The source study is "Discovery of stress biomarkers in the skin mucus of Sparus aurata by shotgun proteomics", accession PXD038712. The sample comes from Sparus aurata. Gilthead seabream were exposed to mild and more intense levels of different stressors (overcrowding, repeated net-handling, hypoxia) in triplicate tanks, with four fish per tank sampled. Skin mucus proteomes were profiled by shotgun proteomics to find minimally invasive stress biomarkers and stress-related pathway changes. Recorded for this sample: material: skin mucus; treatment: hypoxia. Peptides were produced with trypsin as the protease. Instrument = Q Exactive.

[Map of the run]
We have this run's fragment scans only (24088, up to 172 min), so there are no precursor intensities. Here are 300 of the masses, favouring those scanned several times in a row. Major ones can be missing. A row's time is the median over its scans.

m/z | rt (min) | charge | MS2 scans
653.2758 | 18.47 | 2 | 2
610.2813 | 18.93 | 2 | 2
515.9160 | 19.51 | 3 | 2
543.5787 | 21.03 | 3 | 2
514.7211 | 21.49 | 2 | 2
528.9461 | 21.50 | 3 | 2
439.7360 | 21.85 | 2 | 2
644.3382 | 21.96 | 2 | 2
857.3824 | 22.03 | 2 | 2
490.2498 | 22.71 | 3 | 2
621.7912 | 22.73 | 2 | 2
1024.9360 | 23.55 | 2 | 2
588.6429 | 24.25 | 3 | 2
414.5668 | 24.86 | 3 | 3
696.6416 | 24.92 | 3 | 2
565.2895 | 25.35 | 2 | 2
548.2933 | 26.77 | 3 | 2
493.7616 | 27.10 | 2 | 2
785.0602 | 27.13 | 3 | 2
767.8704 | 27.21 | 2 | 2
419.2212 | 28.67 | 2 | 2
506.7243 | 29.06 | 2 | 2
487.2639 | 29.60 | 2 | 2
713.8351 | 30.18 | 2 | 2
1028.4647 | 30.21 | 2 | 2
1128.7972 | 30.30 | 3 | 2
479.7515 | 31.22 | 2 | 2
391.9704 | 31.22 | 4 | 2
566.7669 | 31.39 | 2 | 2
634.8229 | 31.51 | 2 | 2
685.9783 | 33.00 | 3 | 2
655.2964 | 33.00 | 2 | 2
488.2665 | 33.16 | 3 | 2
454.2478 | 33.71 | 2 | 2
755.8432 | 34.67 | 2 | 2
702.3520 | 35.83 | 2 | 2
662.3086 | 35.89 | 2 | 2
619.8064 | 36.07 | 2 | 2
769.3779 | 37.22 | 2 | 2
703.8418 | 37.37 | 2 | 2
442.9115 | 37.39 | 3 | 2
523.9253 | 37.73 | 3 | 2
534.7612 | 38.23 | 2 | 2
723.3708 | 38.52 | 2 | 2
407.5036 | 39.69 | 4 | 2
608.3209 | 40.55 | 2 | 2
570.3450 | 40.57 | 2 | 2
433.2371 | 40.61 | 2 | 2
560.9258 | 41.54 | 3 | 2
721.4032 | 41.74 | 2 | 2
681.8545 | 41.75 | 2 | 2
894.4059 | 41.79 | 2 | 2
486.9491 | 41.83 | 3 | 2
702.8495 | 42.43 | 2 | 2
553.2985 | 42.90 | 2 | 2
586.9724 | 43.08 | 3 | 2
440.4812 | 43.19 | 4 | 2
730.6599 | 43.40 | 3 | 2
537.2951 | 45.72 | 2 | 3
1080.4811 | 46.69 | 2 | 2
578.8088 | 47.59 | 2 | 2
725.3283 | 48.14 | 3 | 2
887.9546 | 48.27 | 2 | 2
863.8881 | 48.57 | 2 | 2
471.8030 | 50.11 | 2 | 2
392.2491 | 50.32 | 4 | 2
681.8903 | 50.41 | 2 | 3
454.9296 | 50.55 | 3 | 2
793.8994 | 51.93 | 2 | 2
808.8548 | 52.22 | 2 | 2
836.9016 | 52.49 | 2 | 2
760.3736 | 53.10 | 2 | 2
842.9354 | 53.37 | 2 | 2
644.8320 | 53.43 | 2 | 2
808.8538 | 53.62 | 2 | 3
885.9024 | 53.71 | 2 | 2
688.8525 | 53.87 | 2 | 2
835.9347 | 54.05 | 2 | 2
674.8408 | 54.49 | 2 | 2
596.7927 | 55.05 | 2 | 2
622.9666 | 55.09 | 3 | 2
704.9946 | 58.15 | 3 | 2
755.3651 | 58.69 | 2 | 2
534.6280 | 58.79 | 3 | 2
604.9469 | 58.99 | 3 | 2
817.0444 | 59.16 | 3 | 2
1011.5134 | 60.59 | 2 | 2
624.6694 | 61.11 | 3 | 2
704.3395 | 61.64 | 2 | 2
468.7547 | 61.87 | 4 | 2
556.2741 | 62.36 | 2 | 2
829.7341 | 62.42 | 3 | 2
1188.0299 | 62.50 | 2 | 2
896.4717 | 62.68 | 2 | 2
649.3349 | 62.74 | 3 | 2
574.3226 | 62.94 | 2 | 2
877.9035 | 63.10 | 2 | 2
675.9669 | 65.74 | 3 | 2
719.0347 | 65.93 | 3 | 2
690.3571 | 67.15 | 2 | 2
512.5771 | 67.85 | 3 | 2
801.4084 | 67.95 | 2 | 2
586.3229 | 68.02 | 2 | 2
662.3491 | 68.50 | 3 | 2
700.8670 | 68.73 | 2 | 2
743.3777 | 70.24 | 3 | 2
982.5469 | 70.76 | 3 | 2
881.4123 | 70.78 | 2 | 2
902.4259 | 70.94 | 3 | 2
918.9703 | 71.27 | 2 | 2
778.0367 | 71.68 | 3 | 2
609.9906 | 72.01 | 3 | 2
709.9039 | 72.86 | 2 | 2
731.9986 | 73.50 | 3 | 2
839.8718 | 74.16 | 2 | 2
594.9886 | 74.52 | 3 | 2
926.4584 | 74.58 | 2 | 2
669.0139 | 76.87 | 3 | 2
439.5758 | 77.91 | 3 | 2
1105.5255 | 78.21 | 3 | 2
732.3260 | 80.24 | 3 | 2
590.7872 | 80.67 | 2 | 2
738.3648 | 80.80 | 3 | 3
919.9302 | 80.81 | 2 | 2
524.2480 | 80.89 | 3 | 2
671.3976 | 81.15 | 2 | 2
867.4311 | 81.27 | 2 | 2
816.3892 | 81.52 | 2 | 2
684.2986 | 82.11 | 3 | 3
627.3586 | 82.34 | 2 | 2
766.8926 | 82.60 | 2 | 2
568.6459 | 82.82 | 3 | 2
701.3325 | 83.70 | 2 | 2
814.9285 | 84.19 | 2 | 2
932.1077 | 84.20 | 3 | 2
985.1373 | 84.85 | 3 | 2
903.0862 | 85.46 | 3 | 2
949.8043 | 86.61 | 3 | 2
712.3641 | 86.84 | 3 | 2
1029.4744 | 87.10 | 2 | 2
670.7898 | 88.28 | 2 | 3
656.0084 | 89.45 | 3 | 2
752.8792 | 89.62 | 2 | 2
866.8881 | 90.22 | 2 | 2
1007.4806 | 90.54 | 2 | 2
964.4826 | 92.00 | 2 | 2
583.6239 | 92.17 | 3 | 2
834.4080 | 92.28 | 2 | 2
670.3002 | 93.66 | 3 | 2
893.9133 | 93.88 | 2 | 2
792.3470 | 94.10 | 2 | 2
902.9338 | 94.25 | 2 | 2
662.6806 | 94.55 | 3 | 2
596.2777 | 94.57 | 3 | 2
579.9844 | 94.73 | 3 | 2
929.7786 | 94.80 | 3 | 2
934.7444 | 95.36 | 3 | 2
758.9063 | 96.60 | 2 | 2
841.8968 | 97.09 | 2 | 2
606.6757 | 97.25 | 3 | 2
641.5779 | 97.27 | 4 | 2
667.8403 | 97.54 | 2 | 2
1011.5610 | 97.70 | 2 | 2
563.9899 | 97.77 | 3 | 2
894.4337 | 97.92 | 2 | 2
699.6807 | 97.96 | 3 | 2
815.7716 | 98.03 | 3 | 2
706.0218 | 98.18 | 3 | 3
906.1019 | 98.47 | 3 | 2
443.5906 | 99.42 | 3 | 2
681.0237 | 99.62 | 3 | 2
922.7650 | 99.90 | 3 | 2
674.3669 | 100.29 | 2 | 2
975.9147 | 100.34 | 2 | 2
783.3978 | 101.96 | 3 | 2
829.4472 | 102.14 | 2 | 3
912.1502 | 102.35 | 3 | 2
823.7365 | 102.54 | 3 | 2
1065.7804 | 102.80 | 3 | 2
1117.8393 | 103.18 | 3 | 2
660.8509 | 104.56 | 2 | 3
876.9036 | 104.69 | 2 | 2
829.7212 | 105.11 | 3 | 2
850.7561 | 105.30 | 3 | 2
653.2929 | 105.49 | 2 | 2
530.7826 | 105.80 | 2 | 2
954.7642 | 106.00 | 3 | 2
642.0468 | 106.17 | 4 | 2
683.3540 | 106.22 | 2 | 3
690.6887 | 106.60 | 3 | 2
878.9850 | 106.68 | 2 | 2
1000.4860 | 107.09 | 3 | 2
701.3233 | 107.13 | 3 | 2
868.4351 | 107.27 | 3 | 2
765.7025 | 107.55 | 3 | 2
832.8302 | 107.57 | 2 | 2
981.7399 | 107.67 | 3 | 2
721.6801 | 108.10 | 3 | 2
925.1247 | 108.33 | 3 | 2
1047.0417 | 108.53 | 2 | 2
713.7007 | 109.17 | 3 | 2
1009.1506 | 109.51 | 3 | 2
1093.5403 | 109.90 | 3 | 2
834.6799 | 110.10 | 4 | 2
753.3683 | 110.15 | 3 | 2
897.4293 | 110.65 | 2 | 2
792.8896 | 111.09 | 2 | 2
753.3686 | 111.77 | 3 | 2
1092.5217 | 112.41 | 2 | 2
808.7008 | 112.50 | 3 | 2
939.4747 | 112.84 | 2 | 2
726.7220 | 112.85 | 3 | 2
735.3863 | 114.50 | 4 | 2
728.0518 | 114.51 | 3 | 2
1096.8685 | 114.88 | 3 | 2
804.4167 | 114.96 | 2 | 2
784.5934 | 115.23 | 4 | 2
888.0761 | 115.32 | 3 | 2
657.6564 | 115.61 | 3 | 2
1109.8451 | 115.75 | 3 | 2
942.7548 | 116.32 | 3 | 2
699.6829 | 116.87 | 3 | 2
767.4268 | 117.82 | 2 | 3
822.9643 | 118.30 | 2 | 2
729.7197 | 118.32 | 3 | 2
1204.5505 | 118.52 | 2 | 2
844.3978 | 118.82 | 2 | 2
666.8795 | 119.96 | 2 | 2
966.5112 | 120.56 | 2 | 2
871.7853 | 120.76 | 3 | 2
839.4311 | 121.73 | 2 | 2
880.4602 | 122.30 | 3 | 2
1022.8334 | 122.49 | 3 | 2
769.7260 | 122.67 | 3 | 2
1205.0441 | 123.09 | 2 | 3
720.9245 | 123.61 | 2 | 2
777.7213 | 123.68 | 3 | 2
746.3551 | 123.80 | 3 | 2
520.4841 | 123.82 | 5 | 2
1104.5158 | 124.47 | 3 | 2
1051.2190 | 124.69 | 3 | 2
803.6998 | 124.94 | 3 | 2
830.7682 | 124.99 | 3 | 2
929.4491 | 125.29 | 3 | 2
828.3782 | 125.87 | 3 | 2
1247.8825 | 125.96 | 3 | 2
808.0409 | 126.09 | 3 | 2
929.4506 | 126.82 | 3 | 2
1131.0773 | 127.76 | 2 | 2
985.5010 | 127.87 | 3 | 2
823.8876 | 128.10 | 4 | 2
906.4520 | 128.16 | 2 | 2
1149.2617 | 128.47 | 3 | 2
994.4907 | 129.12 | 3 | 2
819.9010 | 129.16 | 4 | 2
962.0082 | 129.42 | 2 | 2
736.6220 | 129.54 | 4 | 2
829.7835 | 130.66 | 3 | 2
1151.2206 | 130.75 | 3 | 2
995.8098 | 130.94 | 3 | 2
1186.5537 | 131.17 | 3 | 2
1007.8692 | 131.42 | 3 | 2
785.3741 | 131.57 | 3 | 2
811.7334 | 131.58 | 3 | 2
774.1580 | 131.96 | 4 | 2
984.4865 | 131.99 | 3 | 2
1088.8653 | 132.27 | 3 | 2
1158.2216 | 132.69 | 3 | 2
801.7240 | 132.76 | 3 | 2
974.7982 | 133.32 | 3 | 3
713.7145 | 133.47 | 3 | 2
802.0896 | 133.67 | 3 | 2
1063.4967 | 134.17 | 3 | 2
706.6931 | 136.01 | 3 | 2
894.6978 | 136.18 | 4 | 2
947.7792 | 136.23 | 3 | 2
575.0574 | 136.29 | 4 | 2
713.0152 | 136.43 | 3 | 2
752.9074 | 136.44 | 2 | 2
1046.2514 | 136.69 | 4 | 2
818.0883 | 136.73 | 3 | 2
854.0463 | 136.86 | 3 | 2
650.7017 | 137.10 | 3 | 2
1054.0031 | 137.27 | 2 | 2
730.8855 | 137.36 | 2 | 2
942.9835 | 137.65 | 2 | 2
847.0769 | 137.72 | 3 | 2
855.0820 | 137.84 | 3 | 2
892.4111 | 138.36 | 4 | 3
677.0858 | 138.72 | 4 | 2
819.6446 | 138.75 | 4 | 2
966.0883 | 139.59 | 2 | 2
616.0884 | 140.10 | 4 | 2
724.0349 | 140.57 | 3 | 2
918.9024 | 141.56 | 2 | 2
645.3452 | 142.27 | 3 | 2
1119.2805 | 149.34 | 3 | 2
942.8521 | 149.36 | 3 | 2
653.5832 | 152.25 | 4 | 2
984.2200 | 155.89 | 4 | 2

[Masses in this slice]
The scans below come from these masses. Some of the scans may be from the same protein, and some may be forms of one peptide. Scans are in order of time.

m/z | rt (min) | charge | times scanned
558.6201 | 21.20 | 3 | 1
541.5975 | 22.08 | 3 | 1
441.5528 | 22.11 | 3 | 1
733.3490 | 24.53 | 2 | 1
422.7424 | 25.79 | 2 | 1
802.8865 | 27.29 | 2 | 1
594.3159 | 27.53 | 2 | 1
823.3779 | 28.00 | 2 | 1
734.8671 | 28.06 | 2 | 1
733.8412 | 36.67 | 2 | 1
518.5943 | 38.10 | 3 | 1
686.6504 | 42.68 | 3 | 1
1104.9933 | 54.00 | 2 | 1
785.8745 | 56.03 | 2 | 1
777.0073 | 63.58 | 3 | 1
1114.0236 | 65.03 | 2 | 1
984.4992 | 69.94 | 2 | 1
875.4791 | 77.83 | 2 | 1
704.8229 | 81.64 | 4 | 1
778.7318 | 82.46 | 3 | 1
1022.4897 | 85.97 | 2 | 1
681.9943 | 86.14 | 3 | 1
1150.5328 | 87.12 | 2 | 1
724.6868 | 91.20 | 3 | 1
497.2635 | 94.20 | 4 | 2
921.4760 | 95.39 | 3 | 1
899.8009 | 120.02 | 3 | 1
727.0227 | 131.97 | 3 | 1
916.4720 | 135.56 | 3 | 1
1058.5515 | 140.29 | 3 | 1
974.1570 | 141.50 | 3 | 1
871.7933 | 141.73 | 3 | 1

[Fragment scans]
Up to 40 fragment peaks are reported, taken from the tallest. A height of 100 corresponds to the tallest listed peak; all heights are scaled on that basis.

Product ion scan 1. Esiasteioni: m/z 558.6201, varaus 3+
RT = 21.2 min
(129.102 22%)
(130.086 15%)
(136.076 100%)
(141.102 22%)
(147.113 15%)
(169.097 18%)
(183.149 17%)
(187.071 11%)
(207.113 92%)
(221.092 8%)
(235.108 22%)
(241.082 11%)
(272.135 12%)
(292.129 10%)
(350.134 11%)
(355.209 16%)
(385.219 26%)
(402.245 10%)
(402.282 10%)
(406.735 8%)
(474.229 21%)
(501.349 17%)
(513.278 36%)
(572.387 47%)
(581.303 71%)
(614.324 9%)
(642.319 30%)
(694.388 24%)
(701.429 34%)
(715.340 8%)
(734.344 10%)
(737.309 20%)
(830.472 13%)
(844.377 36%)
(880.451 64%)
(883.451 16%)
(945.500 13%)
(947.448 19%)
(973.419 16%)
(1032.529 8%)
Peaks accounted for: 147.113: y1 | 402.282: y3 | 501.349: y4 | 572.387: y5 | 701.429: y6 | 830.472: y7 | 945.500: y8 | 1032.529: y9 | 272.135: b2 | 385.219: b3 | 513.278: b4 | 642.319: b5 | 844.377: b7 | 973.419: b8 | 129.102: y1-18 | 130.086: y1-17 | 406.735: y7-18^2 | 614.324: a5
Plausible peptides:
1. RDIQESDEEAVRVK - very high
From: a variant or close relative of Proteasome 26S subunit, non-ATPase 11b (PSMD11, A0A671XNT5)

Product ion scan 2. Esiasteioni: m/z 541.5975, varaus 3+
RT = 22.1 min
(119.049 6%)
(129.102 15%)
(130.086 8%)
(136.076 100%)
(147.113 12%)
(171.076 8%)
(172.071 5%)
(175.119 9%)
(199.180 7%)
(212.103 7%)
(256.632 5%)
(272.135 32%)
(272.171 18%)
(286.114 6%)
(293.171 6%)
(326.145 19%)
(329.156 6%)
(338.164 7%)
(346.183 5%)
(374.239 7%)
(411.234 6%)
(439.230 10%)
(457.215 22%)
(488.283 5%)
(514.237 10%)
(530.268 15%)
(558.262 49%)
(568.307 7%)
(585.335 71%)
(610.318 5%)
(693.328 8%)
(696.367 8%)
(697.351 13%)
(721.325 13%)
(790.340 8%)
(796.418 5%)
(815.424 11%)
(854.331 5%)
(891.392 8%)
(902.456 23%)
Peaks accounted for: 147.113: y1 | 374.239: y3 | 488.283: y4 | 585.335: y5 | 293.171: y5^2 | 815.424: y7 | 902.456: y8 | 272.135: b2 | 329.156: b3 | 457.215: b4 | 558.262: b5 | 721.325: b6 | 129.102: y1-18 | 130.086: y1-17 | 568.307: y5-17 | 696.367: y6-18 | 697.351: y6-17 | 790.340: b7-18 | 891.392: b8-18 | 530.268: a5 | 693.328: a6 | 212.103: int(PN) | 326.145: int(PNN) | 439.230: int(PNNL) | 136.076: Imm-Y
Plausible peptides:
1. RN(deam)GQTYSTEPNNLK - very high
From: Large ribosomal subunit protein eL28 (RPL28, A0A671XNM6)

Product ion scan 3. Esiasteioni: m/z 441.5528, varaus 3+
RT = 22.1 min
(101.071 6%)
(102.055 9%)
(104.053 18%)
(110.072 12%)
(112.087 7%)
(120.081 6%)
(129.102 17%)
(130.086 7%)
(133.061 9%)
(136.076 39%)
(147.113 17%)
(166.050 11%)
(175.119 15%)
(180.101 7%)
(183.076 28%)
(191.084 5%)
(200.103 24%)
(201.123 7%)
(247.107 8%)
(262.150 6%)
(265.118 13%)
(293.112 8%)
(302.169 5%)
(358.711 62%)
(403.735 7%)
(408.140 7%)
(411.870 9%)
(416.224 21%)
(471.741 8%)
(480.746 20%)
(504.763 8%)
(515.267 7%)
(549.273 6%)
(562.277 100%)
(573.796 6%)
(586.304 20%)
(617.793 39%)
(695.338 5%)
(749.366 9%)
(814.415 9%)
Peaks accounted for: 175.119: y1 | 262.150: y2 | 302.169: y5^2 | 358.711: y6^2 | 416.224: y7^2 | 480.746: y8^2 | 562.277: y9^2 | 200.103: b2 | 515.267: y4-17 | 586.304: y5-17 | 814.415: y7-17 | 471.741: y8-18^2 | 617.793: y10-17^2 | 183.076: b2-17 | 265.118: int(YE-28) | 293.112: int(YE) | 408.140: int(YED) | 101.071: Imm-Q | 102.055: Imm-E | 112.087: Imm-R-17 | 136.076: Imm-Y
Plausible peptides:
1. AQYEDIANRSR - very high
From: Keratin, type II cytoskeletal 8-like (LOC115583920, A0A671XHD7) (or a close relative)

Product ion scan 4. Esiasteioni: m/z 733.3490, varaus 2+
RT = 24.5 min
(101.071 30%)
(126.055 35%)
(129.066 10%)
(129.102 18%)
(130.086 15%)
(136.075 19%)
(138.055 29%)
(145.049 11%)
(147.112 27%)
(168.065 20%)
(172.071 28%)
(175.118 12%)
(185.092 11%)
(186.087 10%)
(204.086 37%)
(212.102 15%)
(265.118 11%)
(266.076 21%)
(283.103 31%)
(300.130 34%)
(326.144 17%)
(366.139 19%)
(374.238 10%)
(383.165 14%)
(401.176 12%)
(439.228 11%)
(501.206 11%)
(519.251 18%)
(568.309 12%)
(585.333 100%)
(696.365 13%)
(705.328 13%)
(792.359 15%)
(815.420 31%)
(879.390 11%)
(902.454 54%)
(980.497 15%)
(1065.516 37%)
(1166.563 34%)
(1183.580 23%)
Against scan 2, the neutral mass is about 157.09 Da lighter. Shared peaks include scan 2's y1, y3, y5, y7 and y8. Moved by the same mass: scan 2's b3 to 172.071 (b2 here), b4 to 300.130 (b3 here), b5 to 401.176 (b4 here).
Peaks accounted for: 147.112: y1 | 374.238: y3 | 585.333: y5 | 815.420: y7 | 902.454: y8 | 1065.516: y9 | 1166.563: y10 | 172.071: b2 | 300.130: b3 | 401.176: b4 | 129.102: y1-18 | 130.086: y1-17 | 568.309: y5-17 | 696.365: y6-18 | 283.103: b3-17 | 383.165: b4-18 | 186.087: int(GQ) | 212.102: int(PN) | 265.118: int(TY) | 326.144: int(PNN) | 439.228: int(PNNL) | 101.071: Imm-Q | 136.075: Imm-Y
Plausible peptides:
1. NGQTYSTEPNNLK - very high
From: Large ribosomal subunit protein eL28 (RPL28, A0A671XNM6)

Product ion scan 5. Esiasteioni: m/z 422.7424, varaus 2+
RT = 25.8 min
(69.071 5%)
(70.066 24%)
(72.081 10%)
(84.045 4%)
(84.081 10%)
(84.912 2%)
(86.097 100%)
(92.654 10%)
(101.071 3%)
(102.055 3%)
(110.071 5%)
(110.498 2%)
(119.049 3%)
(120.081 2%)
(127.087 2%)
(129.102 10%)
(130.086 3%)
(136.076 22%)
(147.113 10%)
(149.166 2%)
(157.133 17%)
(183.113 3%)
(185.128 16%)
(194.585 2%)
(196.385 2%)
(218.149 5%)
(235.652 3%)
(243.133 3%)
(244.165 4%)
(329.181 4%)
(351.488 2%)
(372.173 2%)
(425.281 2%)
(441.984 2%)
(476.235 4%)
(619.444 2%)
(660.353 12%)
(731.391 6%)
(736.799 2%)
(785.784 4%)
Peaks accounted for: 147.113: y1 | 218.149: y2 | 476.235: y4 | 660.353: y6 | 731.391: y7 | 185.128: b2 | 129.102: y1-18 | 130.086: y1-17 | 329.181: y3-18 | 157.133: a2 | 243.133: int(LE) | 372.173: int(LEE) | 84.045: Imm-E-18 | 84.081: Imm-K-17 | 86.097: Imm-L/I | 102.055: Imm-E
Plausible peptides:
1. IAALEEAK - very high
From: Ezrin b (EZR, A0A671VIE1)

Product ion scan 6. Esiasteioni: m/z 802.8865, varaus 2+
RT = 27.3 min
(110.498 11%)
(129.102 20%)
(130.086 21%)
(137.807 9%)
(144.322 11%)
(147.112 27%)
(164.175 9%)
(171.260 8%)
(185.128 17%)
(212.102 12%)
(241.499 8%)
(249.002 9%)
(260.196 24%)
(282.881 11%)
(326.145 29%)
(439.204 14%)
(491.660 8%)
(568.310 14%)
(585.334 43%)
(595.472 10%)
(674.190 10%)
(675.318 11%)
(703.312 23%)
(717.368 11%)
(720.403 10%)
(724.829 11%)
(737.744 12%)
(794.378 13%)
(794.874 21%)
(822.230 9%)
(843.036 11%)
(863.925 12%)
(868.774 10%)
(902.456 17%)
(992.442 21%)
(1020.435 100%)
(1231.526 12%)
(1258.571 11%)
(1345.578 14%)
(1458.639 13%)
Compared with scan 2, this peptide measures about 18.01 Da lighter. Recurring here: scan 2's y1, y5 and y8. Shifted by that mass: that scan's b4 to 439.204, b6 to 703.312.
Peaks accounted for: 147.112: y1 | 260.196: y2 | 585.334: y5 | 902.456: y8 | 724.829: y13^2 | 439.204: b4 | 703.312: b6 | 1020.435: b9 | 1231.526: b11 | 1345.578: b12 | 129.102: y1-18 | 130.086: y1-17 | 568.310: y5-17 | 675.318: a6 | 992.442: a9 | 794.378: p-17^2 | 212.102: int(PN) | 326.145: int(PNN) | 794.874: p-17^2 M+1
Plausible peptides:
1. RN(-nh3)GQTYSTEPNNLK - low
2. RNGQ(-nh3)TYSTEPNNLK - very low
Too few site-determining ions to place the modification firmly.
From: Large ribosomal subunit protein eL28 (RPL28, A0A671XNM6), if the peptide is right

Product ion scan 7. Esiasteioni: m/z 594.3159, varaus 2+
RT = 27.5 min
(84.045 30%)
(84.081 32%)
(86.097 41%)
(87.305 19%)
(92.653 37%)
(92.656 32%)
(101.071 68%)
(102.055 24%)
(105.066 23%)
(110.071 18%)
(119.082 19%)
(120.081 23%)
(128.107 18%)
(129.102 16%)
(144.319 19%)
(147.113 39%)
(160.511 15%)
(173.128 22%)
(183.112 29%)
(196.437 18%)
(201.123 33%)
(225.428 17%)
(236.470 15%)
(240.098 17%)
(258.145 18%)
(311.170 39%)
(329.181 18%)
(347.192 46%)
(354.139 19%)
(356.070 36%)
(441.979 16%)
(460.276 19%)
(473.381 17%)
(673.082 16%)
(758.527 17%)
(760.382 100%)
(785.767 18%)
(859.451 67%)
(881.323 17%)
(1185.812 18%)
Peaks accounted for: 147.113: y1 | 347.192: y3 | 460.276: y4 | 760.382: y7 | 859.451: y8 | 201.123: b2 | 329.181: b3 | 129.102: y1-18 | 258.145: y2-18 | 183.112: b2-18 | 311.170: b3-18 | 173.128: a2 | 84.045: Imm-E-18 | 84.081: Imm-K-17 | 86.097: Imm-L/I | 101.071: Imm-Q | 102.055: Imm-E
Plausible peptides:
1. VTQVGQDLAEK - very high
From: Apolipoprotein C-I (A0A2R2UL18)

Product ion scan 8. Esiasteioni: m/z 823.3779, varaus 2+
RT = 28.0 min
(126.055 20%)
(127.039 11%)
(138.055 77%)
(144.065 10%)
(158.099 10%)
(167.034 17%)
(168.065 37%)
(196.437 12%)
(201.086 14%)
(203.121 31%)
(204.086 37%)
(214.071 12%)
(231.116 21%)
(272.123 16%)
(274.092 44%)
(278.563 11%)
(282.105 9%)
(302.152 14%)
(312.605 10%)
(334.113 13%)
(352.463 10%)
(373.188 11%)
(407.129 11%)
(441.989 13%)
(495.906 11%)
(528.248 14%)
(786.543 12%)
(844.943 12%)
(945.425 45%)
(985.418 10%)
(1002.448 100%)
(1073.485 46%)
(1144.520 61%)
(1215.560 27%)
Peaks accounted for: 945.425: y8 | 1002.448: y9 | 1073.485: y10 | 1144.520: y11 | 1215.560: y12 | 231.116: b2 | 302.152: b3 | 985.418: y9-17 | 203.121: a2 | 201.086: int(AE) | 272.123: int(AEA)
Plausible peptides:
1. MVAEAAAGPSQEEEAR - high
From: Nucleoprotein TPR (TPR, A0A671WMD6)

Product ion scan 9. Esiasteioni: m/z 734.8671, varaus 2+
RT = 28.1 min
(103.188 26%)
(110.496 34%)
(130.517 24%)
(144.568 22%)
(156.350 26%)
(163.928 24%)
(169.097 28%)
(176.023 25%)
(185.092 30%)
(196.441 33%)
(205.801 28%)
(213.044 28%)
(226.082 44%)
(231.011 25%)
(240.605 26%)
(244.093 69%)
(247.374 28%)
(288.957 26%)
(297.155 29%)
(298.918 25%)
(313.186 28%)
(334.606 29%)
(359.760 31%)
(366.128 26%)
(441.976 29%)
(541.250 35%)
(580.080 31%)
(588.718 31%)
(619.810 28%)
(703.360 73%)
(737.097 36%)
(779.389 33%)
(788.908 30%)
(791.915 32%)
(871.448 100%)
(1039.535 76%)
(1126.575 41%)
Peaks accounted for: 703.360: y7 | 871.448: y9 | 1039.535: y11 | 1126.575: y12 | 244.093: b2 | 226.082: b2-18
Plausible peptides:
1. ENVSPAPAPGDTSVK - high
From: [histone H3]-trimethyl-L-lysine(4) demethylase (kdm5c, A0A671W0K4)

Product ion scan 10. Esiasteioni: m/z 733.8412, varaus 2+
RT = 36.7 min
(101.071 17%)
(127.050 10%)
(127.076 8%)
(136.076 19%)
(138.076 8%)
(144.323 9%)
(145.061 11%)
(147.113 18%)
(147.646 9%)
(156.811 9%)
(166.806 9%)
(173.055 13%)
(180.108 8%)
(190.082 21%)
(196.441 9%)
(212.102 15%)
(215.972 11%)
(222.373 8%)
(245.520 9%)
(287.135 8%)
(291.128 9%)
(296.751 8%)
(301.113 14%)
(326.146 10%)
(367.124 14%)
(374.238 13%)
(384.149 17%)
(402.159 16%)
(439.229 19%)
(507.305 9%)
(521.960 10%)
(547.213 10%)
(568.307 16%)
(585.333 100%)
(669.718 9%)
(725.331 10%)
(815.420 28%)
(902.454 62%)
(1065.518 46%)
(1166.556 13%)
Against scan 4, the neutral mass is about 0.98 Da heavier. Shared peaks include that scan's y1, y3, y5, y7, y8, y9 and y10. Shifted by that mass: that scan's b2 to 173.055, b3 to 301.113, b4 to 402.159.
Peaks accounted for: 147.113: y1 | 374.238: y3 | 585.333: y5 | 815.420: y7 | 902.454: y8 | 1065.518: y9 | 1166.556: y10 | 173.055: b2 | 301.113: b3 | 402.159: b4 | 568.307: y5-17 | 384.149: b4-18 | 547.213: b5-18 | 145.061: a2 | 725.331: p-17^2 | 212.102: int(PN) | 287.135: int(GQT) | 326.146: int(PNN) | 439.229: int(PNNL) | 101.071: Imm-Q | 136.076: Imm-Y
Plausible peptides:
1. N(deam)GQTYSTEPNNLK - very high
From: Large ribosomal subunit protein eL28 (RPL28, A0A671XNM6)

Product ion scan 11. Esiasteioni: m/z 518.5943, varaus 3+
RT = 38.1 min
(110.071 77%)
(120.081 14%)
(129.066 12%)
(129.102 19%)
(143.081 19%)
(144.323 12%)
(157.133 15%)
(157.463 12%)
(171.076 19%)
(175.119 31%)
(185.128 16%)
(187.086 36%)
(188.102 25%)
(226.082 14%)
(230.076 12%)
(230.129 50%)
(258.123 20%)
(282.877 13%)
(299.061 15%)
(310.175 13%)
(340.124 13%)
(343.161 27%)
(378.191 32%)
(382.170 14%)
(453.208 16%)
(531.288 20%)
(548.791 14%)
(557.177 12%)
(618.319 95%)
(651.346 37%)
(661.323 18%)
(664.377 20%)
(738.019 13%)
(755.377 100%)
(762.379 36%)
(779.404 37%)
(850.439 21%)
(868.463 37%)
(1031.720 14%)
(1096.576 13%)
Peaks accounted for: 175.119: y1 | 531.288: y4 | 618.319: y5 | 755.377: y6 | 378.191: y6^2 | 868.463: y7 | 1096.576: y9 | 548.791: y9^2 | 661.323: y11-17^2 | 188.102: a2 | 230.076: int(ND) | 343.161: int(NDL) | 110.071: Imm-H
Plausible peptides:
1. NTQNDLLHSENIR - very high
From: Ezrin b (EZR, A0A671VIE1)

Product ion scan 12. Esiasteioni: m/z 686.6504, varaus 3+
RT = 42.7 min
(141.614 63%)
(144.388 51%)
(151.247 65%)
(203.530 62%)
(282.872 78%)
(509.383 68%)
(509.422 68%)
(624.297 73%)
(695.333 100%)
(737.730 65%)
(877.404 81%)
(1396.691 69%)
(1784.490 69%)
Peaks accounted for: 624.297: y6 | 695.333: y7 | 877.404: b7
Plausible peptides:
1. RIYGEEETQEGAAGSEFGK - low
From: Transcription initiation factor IIF subunit alpha (GTF2F1, A0A671UUG0), if the peptide is right

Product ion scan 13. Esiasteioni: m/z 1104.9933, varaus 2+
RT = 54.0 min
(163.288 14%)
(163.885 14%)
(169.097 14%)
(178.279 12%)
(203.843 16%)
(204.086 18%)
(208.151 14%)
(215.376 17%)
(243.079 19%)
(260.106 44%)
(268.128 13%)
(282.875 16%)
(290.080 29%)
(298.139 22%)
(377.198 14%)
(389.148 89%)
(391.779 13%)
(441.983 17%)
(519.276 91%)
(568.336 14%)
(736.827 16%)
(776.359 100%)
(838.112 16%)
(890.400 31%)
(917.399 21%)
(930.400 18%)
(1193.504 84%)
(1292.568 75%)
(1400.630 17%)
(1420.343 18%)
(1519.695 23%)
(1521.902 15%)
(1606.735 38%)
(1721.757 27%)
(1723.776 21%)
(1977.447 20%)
Peaks accounted for: 519.276: y5 | 776.359: y7 | 890.400: y8 | 1193.504: y11 | 1292.568: y12 | 1519.695: y14 | 1606.735: y15 | 1721.757: y16 | 260.106: b2 | 389.148: b3 | 917.399: b8 | 290.080: int(C(cam)E)
Plausible peptides:
1. VC(cam)EVDSNIVSESNPC(cam)PSTSK - very high
From: SUEL-type lectin domain-containing protein (LOC115584335, A0A671U3B8)

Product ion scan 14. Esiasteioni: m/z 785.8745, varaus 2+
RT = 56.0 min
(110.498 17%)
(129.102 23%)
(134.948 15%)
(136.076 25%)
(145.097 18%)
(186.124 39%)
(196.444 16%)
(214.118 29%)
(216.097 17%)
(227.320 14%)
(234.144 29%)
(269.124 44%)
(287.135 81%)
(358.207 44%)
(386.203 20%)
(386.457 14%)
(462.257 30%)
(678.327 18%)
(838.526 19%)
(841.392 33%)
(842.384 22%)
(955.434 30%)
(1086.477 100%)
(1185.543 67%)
Peaks accounted for: 234.144: y2 | 462.257: y4 | 678.327: y6 | 841.392: y7 | 955.434: y8 | 1086.477: y9 | 1185.543: y10 | 287.135: b3 | 386.203: b4 | 129.102: y1-18 | 269.124: b3-18 | 145.097: a2 | 358.207: a4 | 186.124: int(NV-28) | 214.118: int(NV) | 216.097: int(TN) | 136.076: Imm-Y
Plausible peptides:
1. ATNVVMNYSEVESK - very high
From: Clathrin interactor 1a (clint1a, A0A671Z374)

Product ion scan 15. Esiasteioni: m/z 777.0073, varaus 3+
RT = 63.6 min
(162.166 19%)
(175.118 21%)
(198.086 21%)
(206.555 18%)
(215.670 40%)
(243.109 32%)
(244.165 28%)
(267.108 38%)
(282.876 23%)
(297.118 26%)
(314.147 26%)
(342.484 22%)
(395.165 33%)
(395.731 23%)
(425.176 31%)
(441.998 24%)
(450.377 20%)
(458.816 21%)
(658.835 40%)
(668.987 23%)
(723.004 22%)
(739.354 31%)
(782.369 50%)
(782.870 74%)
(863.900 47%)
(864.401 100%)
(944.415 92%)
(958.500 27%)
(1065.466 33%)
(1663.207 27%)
Peaks accounted for: 175.118: y1 | 658.835: y11^2 | 782.369: y13^2 | 863.900: y14^2 | 297.118: b4-18 | 425.176: b5-18 | 243.109: int(GGQ) | 314.147: int(AGGQ) | 782.870: y13^2 M+1
Plausible peptides:
1. EAGGQC(cam)YSC(cam)PAFQEAENRVR - low
From: Uncharacterized LOC115588455 (LOC115588455, A0A671TVD5), if the peptide is right

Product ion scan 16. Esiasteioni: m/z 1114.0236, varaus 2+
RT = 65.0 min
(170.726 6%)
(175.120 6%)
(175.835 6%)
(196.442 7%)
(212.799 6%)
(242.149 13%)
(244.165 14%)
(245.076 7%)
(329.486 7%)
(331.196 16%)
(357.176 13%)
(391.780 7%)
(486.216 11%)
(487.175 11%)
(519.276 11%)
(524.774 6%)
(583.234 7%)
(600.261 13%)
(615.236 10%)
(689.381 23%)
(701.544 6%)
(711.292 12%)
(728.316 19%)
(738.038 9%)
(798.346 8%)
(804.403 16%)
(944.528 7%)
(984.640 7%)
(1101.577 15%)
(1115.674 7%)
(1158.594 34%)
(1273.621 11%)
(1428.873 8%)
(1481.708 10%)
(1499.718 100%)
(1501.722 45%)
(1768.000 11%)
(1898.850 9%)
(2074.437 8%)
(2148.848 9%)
Peaks accounted for: 244.165: y2 | 331.196: y3 | 519.276: y5 | 689.381: y7 | 804.403: y8 | 1101.577: y11 | 1158.594: y12 | 1273.621: y13 | 1499.718: y15 | 242.149: b2 | 357.176: b3 | 486.216: b4 | 600.261: b5 | 728.316: b6 | 1481.708: y15-18 | 583.234: b5-17 | 711.292: b6-17 | 245.076: int(DE) | 487.175: int(QDEN)
Plausible peptides:
1. IQDENQPEDGPSIDGLSTSPK - very high
From: ADP-ribosylation factor GTPase-activating protein 2 (ARFGAP2, A0A671XEL3)

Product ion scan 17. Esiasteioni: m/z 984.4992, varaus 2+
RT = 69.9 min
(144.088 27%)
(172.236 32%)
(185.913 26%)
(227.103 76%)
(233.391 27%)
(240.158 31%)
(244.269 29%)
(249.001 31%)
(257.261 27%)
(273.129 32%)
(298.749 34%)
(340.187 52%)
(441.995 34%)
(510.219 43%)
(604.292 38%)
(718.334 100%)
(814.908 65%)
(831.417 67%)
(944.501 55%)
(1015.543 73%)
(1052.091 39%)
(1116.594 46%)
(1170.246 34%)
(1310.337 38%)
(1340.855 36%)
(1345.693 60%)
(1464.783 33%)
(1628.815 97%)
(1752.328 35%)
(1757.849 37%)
Peaks accounted for: 604.292: y5 | 718.334: y6 | 831.417: y7 | 944.501: y8 | 1015.543: y9 | 1116.594: y10 | 1345.693: y12 | 1628.815: y15 | 814.908: y15^2 | 1757.849: y16 | 340.187: b3 | 227.103: int(PE) | 510.219: int(PEPAD)
Plausible peptides:
1. IPEPADTQTALINAQEEK - very high
From: ATP synthase subunit d, mitochondrial (ATP5PD, A0A671Z023)

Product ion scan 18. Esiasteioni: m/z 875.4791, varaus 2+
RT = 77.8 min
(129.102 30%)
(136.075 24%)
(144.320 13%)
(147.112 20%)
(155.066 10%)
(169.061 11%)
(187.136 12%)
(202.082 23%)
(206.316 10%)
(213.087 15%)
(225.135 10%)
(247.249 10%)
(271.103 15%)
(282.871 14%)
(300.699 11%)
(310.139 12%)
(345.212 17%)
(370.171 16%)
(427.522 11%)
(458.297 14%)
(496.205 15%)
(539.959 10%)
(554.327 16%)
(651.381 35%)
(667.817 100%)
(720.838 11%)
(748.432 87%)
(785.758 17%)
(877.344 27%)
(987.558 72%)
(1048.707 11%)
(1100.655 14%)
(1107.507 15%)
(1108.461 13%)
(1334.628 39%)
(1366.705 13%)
Peaks accounted for: 147.112: y1 | 554.327: y5 | 651.381: y6 | 748.432: y7 | 987.558: y10 | 202.082: b2 | 129.102: y1-18 | 271.103: b3-18 | 370.171: b4-18 | 136.075: Imm-Y
Plausible peptides:
1. NSSVYVLPAAPPPPVNK - high
From: ArfGAP with SH3 domain, ankyrin repeat and PH domain 2b (asap2b, A0A671VZ50)

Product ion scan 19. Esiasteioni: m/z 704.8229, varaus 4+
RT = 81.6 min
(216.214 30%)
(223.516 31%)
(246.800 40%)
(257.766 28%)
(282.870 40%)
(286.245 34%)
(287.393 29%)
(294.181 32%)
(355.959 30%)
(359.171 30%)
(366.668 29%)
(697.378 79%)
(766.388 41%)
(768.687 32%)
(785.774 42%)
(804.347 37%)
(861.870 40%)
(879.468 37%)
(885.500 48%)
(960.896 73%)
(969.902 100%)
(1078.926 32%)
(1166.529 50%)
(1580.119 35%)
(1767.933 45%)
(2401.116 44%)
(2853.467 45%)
Peaks accounted for: 294.181: y2 | 766.388: y6 | 879.468: y7 | 804.347: b13^2 | 960.896: b16-17^2
Plausible peptides:
1. EAC(cam)REAYNQVRDDNTDINWTAFK - low
From: Coactosin-like protein (COTL1, A0A671UQZ4), if the peptide is right

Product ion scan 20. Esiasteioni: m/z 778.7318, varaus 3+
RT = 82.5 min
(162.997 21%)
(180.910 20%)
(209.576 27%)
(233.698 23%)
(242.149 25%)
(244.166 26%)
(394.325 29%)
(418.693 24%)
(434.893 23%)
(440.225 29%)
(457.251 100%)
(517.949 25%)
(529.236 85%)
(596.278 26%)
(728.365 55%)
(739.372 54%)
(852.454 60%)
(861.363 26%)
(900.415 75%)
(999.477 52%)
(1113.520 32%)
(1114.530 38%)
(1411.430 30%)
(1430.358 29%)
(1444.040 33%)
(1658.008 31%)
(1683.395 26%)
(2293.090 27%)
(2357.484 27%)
Peaks accounted for: 457.251: y4 | 728.365: y7 | 900.415: y9 | 999.477: y10 | 1113.520: y11 | 529.236: b5 | 739.372: b7 | 852.454: b8 | 440.225: y4-17 | 242.149: int(IQ) | 1114.530: y11 M+1
Plausible peptides:
1. RADADPLIQQLNVGDAAEPQGR - high
From: Cartilage acidic protein 1a (CRTAC-2, A1XIL8)

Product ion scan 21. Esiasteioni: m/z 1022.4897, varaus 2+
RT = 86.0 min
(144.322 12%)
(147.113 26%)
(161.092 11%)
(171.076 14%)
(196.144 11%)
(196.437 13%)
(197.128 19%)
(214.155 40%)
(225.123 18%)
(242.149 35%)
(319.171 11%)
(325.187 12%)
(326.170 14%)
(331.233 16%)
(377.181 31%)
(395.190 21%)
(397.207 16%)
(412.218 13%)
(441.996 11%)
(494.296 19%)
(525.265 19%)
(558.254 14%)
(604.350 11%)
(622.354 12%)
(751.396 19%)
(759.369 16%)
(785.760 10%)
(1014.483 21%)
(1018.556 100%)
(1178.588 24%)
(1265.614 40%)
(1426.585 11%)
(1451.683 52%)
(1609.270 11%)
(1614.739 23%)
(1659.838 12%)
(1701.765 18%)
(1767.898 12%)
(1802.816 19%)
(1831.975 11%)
Peaks accounted for: 147.113: y1 | 331.233: y3 | 494.296: y4 | 622.354: y5 | 751.396: y6 | 1018.556: y9 | 1178.588: y10 | 1265.614: y11 | 1451.683: y13 | 1614.739: y14 | 1701.765: y15 | 1802.816: y16 | 242.149: b2 | 225.123: b2-17 | 325.187: b3-18 | 326.170: b3-17 | 412.218: b4-18 | 214.155: a2 | 397.207: int(PGLE) | 525.265: int(PGLEQ)
Plausible peptides:
1. QLTSYGESC(cam)PGLEQYAIK - very high
From: T-complex protein 1 subunit theta (CCT8, A0A671WRU4)

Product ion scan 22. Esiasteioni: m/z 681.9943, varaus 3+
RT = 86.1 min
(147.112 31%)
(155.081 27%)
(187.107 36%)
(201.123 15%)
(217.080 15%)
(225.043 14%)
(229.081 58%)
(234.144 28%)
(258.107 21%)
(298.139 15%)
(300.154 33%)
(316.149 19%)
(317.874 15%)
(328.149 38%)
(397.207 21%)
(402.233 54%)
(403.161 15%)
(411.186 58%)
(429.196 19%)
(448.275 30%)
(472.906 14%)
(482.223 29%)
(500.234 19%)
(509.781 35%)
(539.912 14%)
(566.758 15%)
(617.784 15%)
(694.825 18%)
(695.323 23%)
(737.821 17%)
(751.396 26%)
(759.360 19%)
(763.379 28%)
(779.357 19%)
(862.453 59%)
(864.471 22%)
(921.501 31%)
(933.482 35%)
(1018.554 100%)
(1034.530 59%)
The same neutral mass as scan 21, in a different charge state and at about the same time. Shared peaks include scan 21's y1, y6 and y9.
Peaks accounted for: 147.112: y1 | 751.396: y6 | 921.501: y8 | 1018.554: y9 | 509.781: y9^2 | 779.357: b7 | 300.154: int(GLE) | 397.207: int(PGLE)
Plausible peptides:
1. QLTSYGESC(cam)PGLEQYAIK - high
From: T-complex protein 1 subunit theta (CCT8, A0A671WRU4)

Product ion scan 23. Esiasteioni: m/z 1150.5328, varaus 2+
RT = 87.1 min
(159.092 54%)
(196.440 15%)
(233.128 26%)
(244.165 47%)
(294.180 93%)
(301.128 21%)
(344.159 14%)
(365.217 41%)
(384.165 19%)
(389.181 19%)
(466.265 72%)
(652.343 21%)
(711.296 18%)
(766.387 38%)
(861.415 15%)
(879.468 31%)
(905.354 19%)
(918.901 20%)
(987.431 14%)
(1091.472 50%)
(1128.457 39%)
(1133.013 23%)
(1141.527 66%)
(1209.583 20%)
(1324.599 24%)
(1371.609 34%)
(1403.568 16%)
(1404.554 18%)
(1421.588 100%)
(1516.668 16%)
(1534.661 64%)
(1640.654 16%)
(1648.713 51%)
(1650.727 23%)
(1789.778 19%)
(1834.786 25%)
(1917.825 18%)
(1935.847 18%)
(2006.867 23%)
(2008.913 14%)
Peaks accounted for: 294.180: y2 | 365.217: y3 | 466.265: y4 | 652.343: y5 | 766.387: y6 | 879.468: y7 | 1209.583: y10 | 1324.599: y11 | 861.415: b7 | 1091.472: b9 | 1421.588: b12 | 711.296: b12^2 | 1534.661: b13 | 1648.713: b14 | 1834.786: b15 | 1935.847: b16 | 2006.867: b17 | 1403.568: b12-18 | 1404.554: b12-17 | 1516.668: b13-18 | 1917.825: b16-18 | 1141.527: p-18^2 | 301.128: int(NW) | 159.092: Imm-W
Plausible peptides:
1. EAYNQVRDDNTDINWTAFK - very high
From: Coactosin-like protein (COTL1, A0A671UQZ4)

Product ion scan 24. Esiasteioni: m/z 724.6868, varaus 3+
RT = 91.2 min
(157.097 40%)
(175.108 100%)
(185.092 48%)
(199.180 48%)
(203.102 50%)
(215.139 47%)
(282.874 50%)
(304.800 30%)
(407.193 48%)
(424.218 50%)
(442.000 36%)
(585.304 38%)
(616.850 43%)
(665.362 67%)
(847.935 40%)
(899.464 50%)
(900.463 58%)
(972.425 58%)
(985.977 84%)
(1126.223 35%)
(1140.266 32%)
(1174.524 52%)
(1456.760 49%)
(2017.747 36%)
Peaks accounted for: 424.218: y3 | 665.362: y5 | 899.464: y7 | 203.102: b2 | 1174.524: b10 | 407.193: y3-17 | 185.092: b2-18 | 175.108: a2
Plausible peptides:
1. TTEEELRAEDVSFLQNYK - high
From: Nuclear factor 7, brain-like (A0A671UJE0)

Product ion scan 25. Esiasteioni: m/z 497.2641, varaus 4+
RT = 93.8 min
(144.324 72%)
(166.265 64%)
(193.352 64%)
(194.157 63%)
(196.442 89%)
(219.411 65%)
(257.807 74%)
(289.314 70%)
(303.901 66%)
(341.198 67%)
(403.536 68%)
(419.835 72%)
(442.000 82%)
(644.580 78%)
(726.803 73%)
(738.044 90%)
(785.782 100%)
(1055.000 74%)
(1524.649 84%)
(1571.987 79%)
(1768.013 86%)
Peaks accounted for: -
Plausible peptides: no reliable match

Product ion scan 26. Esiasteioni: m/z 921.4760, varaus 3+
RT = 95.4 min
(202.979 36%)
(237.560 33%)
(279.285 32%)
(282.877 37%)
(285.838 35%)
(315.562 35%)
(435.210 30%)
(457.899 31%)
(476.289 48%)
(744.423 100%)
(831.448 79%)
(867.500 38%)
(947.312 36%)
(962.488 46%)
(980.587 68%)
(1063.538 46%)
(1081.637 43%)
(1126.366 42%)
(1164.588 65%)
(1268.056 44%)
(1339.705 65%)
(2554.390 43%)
Peaks accounted for: 744.423: y8 | 831.448: y9 | 962.488: y10 | 1063.538: y11 | 1164.588: y12 | 867.500: b9 | 980.587: b10 | 1081.637: b11 | 1339.705: b13
Plausible peptides:
1. LRGPVGTSVLTEEQMTTMSPTAAAVSK - high
From: Nucleoprotein TPR (TPR, A0A671WMD6)

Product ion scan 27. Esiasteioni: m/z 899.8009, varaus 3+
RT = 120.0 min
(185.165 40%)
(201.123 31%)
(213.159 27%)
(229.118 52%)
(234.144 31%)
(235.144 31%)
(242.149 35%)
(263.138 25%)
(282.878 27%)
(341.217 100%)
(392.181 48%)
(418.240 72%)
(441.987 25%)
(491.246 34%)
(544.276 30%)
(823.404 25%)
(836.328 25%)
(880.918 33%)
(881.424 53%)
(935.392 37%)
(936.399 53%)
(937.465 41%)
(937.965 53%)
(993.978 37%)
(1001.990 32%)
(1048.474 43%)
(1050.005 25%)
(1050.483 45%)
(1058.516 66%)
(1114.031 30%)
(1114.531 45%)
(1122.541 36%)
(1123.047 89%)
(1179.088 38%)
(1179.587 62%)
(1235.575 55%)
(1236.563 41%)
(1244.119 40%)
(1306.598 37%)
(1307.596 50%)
Peaks accounted for: 418.240: y4 | 880.918: y16^2 | 937.465: y17^2 | 1058.516: y19^2 | 1122.541: y20^2 | 1179.088: y21^2 | 213.159: b2 | 341.217: b3 | 1050.005: y19-17^2 | 1114.031: y20-17^2 | 185.165: a2 | 881.424: y16^2 M+1 | 937.965: y17^2 M+1 | 1114.531: y20-17^2 M+1 | 1123.047: y20^2 M+1 | 1179.587: y21^2 M+1
Plausible peptides:
1. IVQLQNQLEEANDLLRAESDTAAR - high
From: Rho-associated protein kinase (ROCK1, A0A671XTD3)

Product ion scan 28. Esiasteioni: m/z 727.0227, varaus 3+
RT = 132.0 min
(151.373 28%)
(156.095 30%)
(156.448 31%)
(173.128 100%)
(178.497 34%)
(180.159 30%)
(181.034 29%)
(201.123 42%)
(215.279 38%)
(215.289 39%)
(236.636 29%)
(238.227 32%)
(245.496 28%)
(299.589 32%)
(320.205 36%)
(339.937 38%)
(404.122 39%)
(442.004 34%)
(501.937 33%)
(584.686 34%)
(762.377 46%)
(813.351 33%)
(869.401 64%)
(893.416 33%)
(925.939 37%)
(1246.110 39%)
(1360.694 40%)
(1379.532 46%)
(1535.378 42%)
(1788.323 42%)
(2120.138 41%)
Peaks accounted for: 762.377: y6 | 893.416: y7 | 869.401: y14^2 | 925.939: y15^2 | 201.123: b2 | 173.128: a2 | 404.122: int(C(cam)QD)
Plausible peptides:
1. SLQLLMDRVDDMC(cam)QDIVK - high
From: Eukaryotic translation initiation factor 3 subunit H (EIF3H, A0A671X900)

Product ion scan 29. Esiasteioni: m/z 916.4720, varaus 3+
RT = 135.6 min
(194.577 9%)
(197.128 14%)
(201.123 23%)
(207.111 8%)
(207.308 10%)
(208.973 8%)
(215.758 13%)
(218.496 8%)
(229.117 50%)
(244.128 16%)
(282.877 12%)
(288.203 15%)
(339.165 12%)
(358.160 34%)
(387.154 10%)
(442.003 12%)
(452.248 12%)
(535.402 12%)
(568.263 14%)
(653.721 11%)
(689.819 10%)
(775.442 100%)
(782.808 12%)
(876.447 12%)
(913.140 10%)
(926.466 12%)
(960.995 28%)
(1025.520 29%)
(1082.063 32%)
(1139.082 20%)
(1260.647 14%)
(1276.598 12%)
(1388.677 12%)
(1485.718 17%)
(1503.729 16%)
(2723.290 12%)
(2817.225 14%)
Peaks accounted for: 775.442: y7 | 960.995: y17^2 | 1025.520: y18^2 | 1082.063: y19^2 | 1139.082: y20^2 | 229.117: b2 | 358.160: b3 | 568.263: b5-17 | 201.123: a2
Plausible peptides:
1. VEELNLEGLQQRFDVSDPAVFVSR - high
From: Niban apoptosis regulator 2a (NIBAN2, A0A671YY42)

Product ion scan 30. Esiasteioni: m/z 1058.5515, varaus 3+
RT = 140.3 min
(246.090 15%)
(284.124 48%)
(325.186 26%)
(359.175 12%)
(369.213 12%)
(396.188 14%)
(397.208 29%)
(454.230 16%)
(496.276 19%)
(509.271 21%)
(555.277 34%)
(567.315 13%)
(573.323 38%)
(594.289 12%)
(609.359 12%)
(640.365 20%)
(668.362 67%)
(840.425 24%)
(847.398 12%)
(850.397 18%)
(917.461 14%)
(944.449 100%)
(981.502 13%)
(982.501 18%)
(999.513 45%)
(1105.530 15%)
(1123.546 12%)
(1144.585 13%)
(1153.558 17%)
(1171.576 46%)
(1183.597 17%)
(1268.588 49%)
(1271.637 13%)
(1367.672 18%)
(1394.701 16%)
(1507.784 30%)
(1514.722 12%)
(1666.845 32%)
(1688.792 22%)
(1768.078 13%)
Peaks accounted for: 573.323: y5 | 847.398: y7 | 944.449: y8 | 1171.576: y10 | 1666.845: y15 | 555.277: b5 | 668.362: b6 | 999.513: b9 | 1183.597: b11 | 1394.701: b13 | 1507.784: b14 | 1153.558: y10-18 | 981.502: b9-18 | 640.365: a6 | 284.124: int(PAD) | 325.186: int(PIN) | 396.188: int(PSPN) | 397.208: int(LPAD) | 454.230: int(PINE) | 496.276: int(PADLV) | 509.271: int(PSPNL) | 567.315: int(PINEI) | 609.359: int(PADLVL)
Plausible peptides:
1. TPINEIPYAPSPNLPADLVLNPNC(cam)PLSEK - high
From: mitogen-activated protein kinase kinase kinase (MAP3K6, A0A671XJC7)

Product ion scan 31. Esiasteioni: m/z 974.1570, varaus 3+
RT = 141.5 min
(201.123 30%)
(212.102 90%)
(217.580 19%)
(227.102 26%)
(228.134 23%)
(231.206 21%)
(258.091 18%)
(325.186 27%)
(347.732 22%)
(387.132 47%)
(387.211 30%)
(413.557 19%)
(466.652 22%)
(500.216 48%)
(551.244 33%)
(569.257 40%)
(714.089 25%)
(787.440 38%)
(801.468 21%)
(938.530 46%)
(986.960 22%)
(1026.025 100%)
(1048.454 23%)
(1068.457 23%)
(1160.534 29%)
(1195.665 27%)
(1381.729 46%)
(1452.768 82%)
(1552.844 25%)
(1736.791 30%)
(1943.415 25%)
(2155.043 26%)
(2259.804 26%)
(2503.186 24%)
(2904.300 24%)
Peaks accounted for: 801.468: y7 | 938.530: y8 | 1195.665: y11 | 1381.729: y13 | 1452.768: y14 | 1026.025: y19^2 | 228.134: int(VAG) | 325.186: int(PNL) | 387.132: int(PC(cam)E) | 500.216: int(LPC(cam)E) | 569.257: int(PNLED)
Plausible peptides:
1. TSPNLEDLPC(cam)ELVAGEGSIHEELLGLK - low
From: tRNA (uracil(54)-C(5))-methyltransferase (TRMT2A, A0A671YJT8), if the peptide is right

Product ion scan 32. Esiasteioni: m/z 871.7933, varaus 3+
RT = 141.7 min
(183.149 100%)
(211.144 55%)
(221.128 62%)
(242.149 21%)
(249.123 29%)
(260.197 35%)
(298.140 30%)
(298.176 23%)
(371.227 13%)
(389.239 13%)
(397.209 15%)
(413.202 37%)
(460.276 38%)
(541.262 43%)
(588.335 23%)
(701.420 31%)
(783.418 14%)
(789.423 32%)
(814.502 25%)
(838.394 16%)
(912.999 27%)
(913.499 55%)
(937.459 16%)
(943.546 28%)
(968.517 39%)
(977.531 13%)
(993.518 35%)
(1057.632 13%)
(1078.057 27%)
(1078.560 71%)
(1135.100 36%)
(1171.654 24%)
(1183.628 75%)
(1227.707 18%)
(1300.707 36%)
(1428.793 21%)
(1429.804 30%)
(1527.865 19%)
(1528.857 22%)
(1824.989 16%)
Peaks accounted for: 260.197: y2 | 389.239: y3 | 460.276: y4 | 588.335: y5 | 701.420: y6 | 814.502: y7 | 943.546: y8 | 1171.654: y10 | 1300.707: y11 | 1428.793: y12 | 1527.865: y13 | 1824.989: y16 | 912.999: y16^2 | 1078.057: y19^2 | 249.123: b2 | 371.227: y3-18 | 968.517: y17-17^2 | 221.128: a2 | 298.140: int(PAE) | 298.176: int(PLS) | 397.209: int(PAEV) | 413.202: int(PLSD) | 541.262: int(PLSDQ) | 913.499: y16^2 M+1 | 1429.804: y12 M+1 | 1528.857: y13 M+1
Plausible peptides:
1. FTPLSDQPAEVKEDLELLQAELK - very high
From: Tetraspanin (LOC115595364, A0A671YB09)

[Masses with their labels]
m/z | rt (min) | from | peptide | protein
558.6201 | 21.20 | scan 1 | RDIQESDEEAVRVK | a variant or close relative of PSMD11
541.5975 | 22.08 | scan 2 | RN(deam)GQTYSTEPNNLK | RPL28
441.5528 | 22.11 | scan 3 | AQYEDIANRSR | Keratin, type II cytoskeletal 8-like (A0A671XHD7) (or a close relative)
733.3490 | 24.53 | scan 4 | NGQTYSTEPNNLK | RPL28
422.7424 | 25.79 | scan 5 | IAALEEAK | EZR
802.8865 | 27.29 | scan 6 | RN(-nh3)GQTYSTEPNNLK (uncertain) | RPL28, if the peptide is right
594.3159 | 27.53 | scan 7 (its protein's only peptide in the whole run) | VTQVGQDLAEK | Apolipoprotein C-I (A0A2R2UL18) (rests on one peptide)
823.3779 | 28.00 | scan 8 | MVAEAAAGPSQEEEAR | TPR
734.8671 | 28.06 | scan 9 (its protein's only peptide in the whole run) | ENVSPAPAPGDTSVK | kdm5c (rests on one peptide)
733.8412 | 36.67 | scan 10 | N(deam)GQTYSTEPNNLK | RPL28
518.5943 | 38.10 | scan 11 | NTQNDLLHSENIR | EZR
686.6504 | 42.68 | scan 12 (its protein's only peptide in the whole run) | RIYGEEETQEGAAGSEFGK (uncertain) | GTF2F1, if the peptide is right (rests on one peptide)
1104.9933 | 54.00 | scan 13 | VC(cam)EVDSNIVSESNPC(cam)PSTSK | SUEL-type lectin domain-containing protein (A0A671U3B8)
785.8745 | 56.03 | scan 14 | ATNVVMNYSEVESK | clint1a
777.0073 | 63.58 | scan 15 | EAGGQC(cam)YSC(cam)PAFQEAENRVR (uncertain) | Uncharacterized LOC115588455 (A0A671TVD5), if the peptide is right
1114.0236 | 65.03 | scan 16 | IQDENQPEDGPSIDGLSTSPK | ARFGAP2
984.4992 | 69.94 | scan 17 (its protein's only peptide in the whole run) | IPEPADTQTALINAQEEK | ATP5PD (rests on one peptide)
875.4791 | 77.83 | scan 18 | NSSVYVLPAAPPPPVNK | asap2b
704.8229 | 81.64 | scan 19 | EAC(cam)REAYNQVRDDNTDINWTAFK (uncertain) | COTL1, if the peptide is right
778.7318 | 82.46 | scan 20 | RADADPLIQQLNVGDAAEPQGR | CRTAC-2
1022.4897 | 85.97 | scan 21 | QLTSYGESC(cam)PGLEQYAIK | CCT8
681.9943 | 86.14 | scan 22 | QLTSYGESC(cam)PGLEQYAIK | CCT8
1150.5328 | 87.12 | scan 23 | EAYNQVRDDNTDINWTAFK | COTL1
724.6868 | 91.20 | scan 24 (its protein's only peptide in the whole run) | TTEEELRAEDVSFLQNYK | Nuclear factor 7, brain-like (A0A671UJE0) (rests on one peptide)
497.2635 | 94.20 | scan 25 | unknown | -
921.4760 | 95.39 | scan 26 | LRGPVGTSVLTEEQMTTMSPTAAAVSK | TPR
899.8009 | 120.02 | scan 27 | IVQLQNQLEEANDLLRAESDTAAR | ROCK1
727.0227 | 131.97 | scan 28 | SLQLLMDRVDDMC(cam)QDIVK | EIF3H
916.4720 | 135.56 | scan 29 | VEELNLEGLQQRFDVSDPAVFVSR | NIBAN2
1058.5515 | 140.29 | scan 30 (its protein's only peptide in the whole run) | TPINEIPYAPSPNLPADLVLNPNC(cam)PLSEK | MAP3K6 (rests on one peptide)
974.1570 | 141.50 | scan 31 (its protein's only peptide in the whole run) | TSPNLEDLPC(cam)ELVAGEGSIHEELLGLK (uncertain) | TRMT2A, if the peptide is right (rests on one peptide)
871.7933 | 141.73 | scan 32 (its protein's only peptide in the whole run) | FTPLSDQPAEVKEDLELLQAELK | Tetraspanin (A0A671YB09) (rests on one peptide)

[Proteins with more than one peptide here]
- Scans 2, 4 and 10: 2 peptides of Large ribosomal subunit protein eL28 (RPL28, A0A671XNM6). These scans cover residues 20-33 of its 137 residues. Scan 6 may belong here too.
- Scans 5 and 11: 2 peptides of Ezrin b (EZR, A0A671VIE1). These scans cover residues 501-508 and 619-631 of its 658 residues.
- Scans 8 and 26: 2 peptides of Nucleoprotein TPR (TPR, A0A671WMD6). These scans cover residues 332-358 and 1415-1430 of its 2277 residues.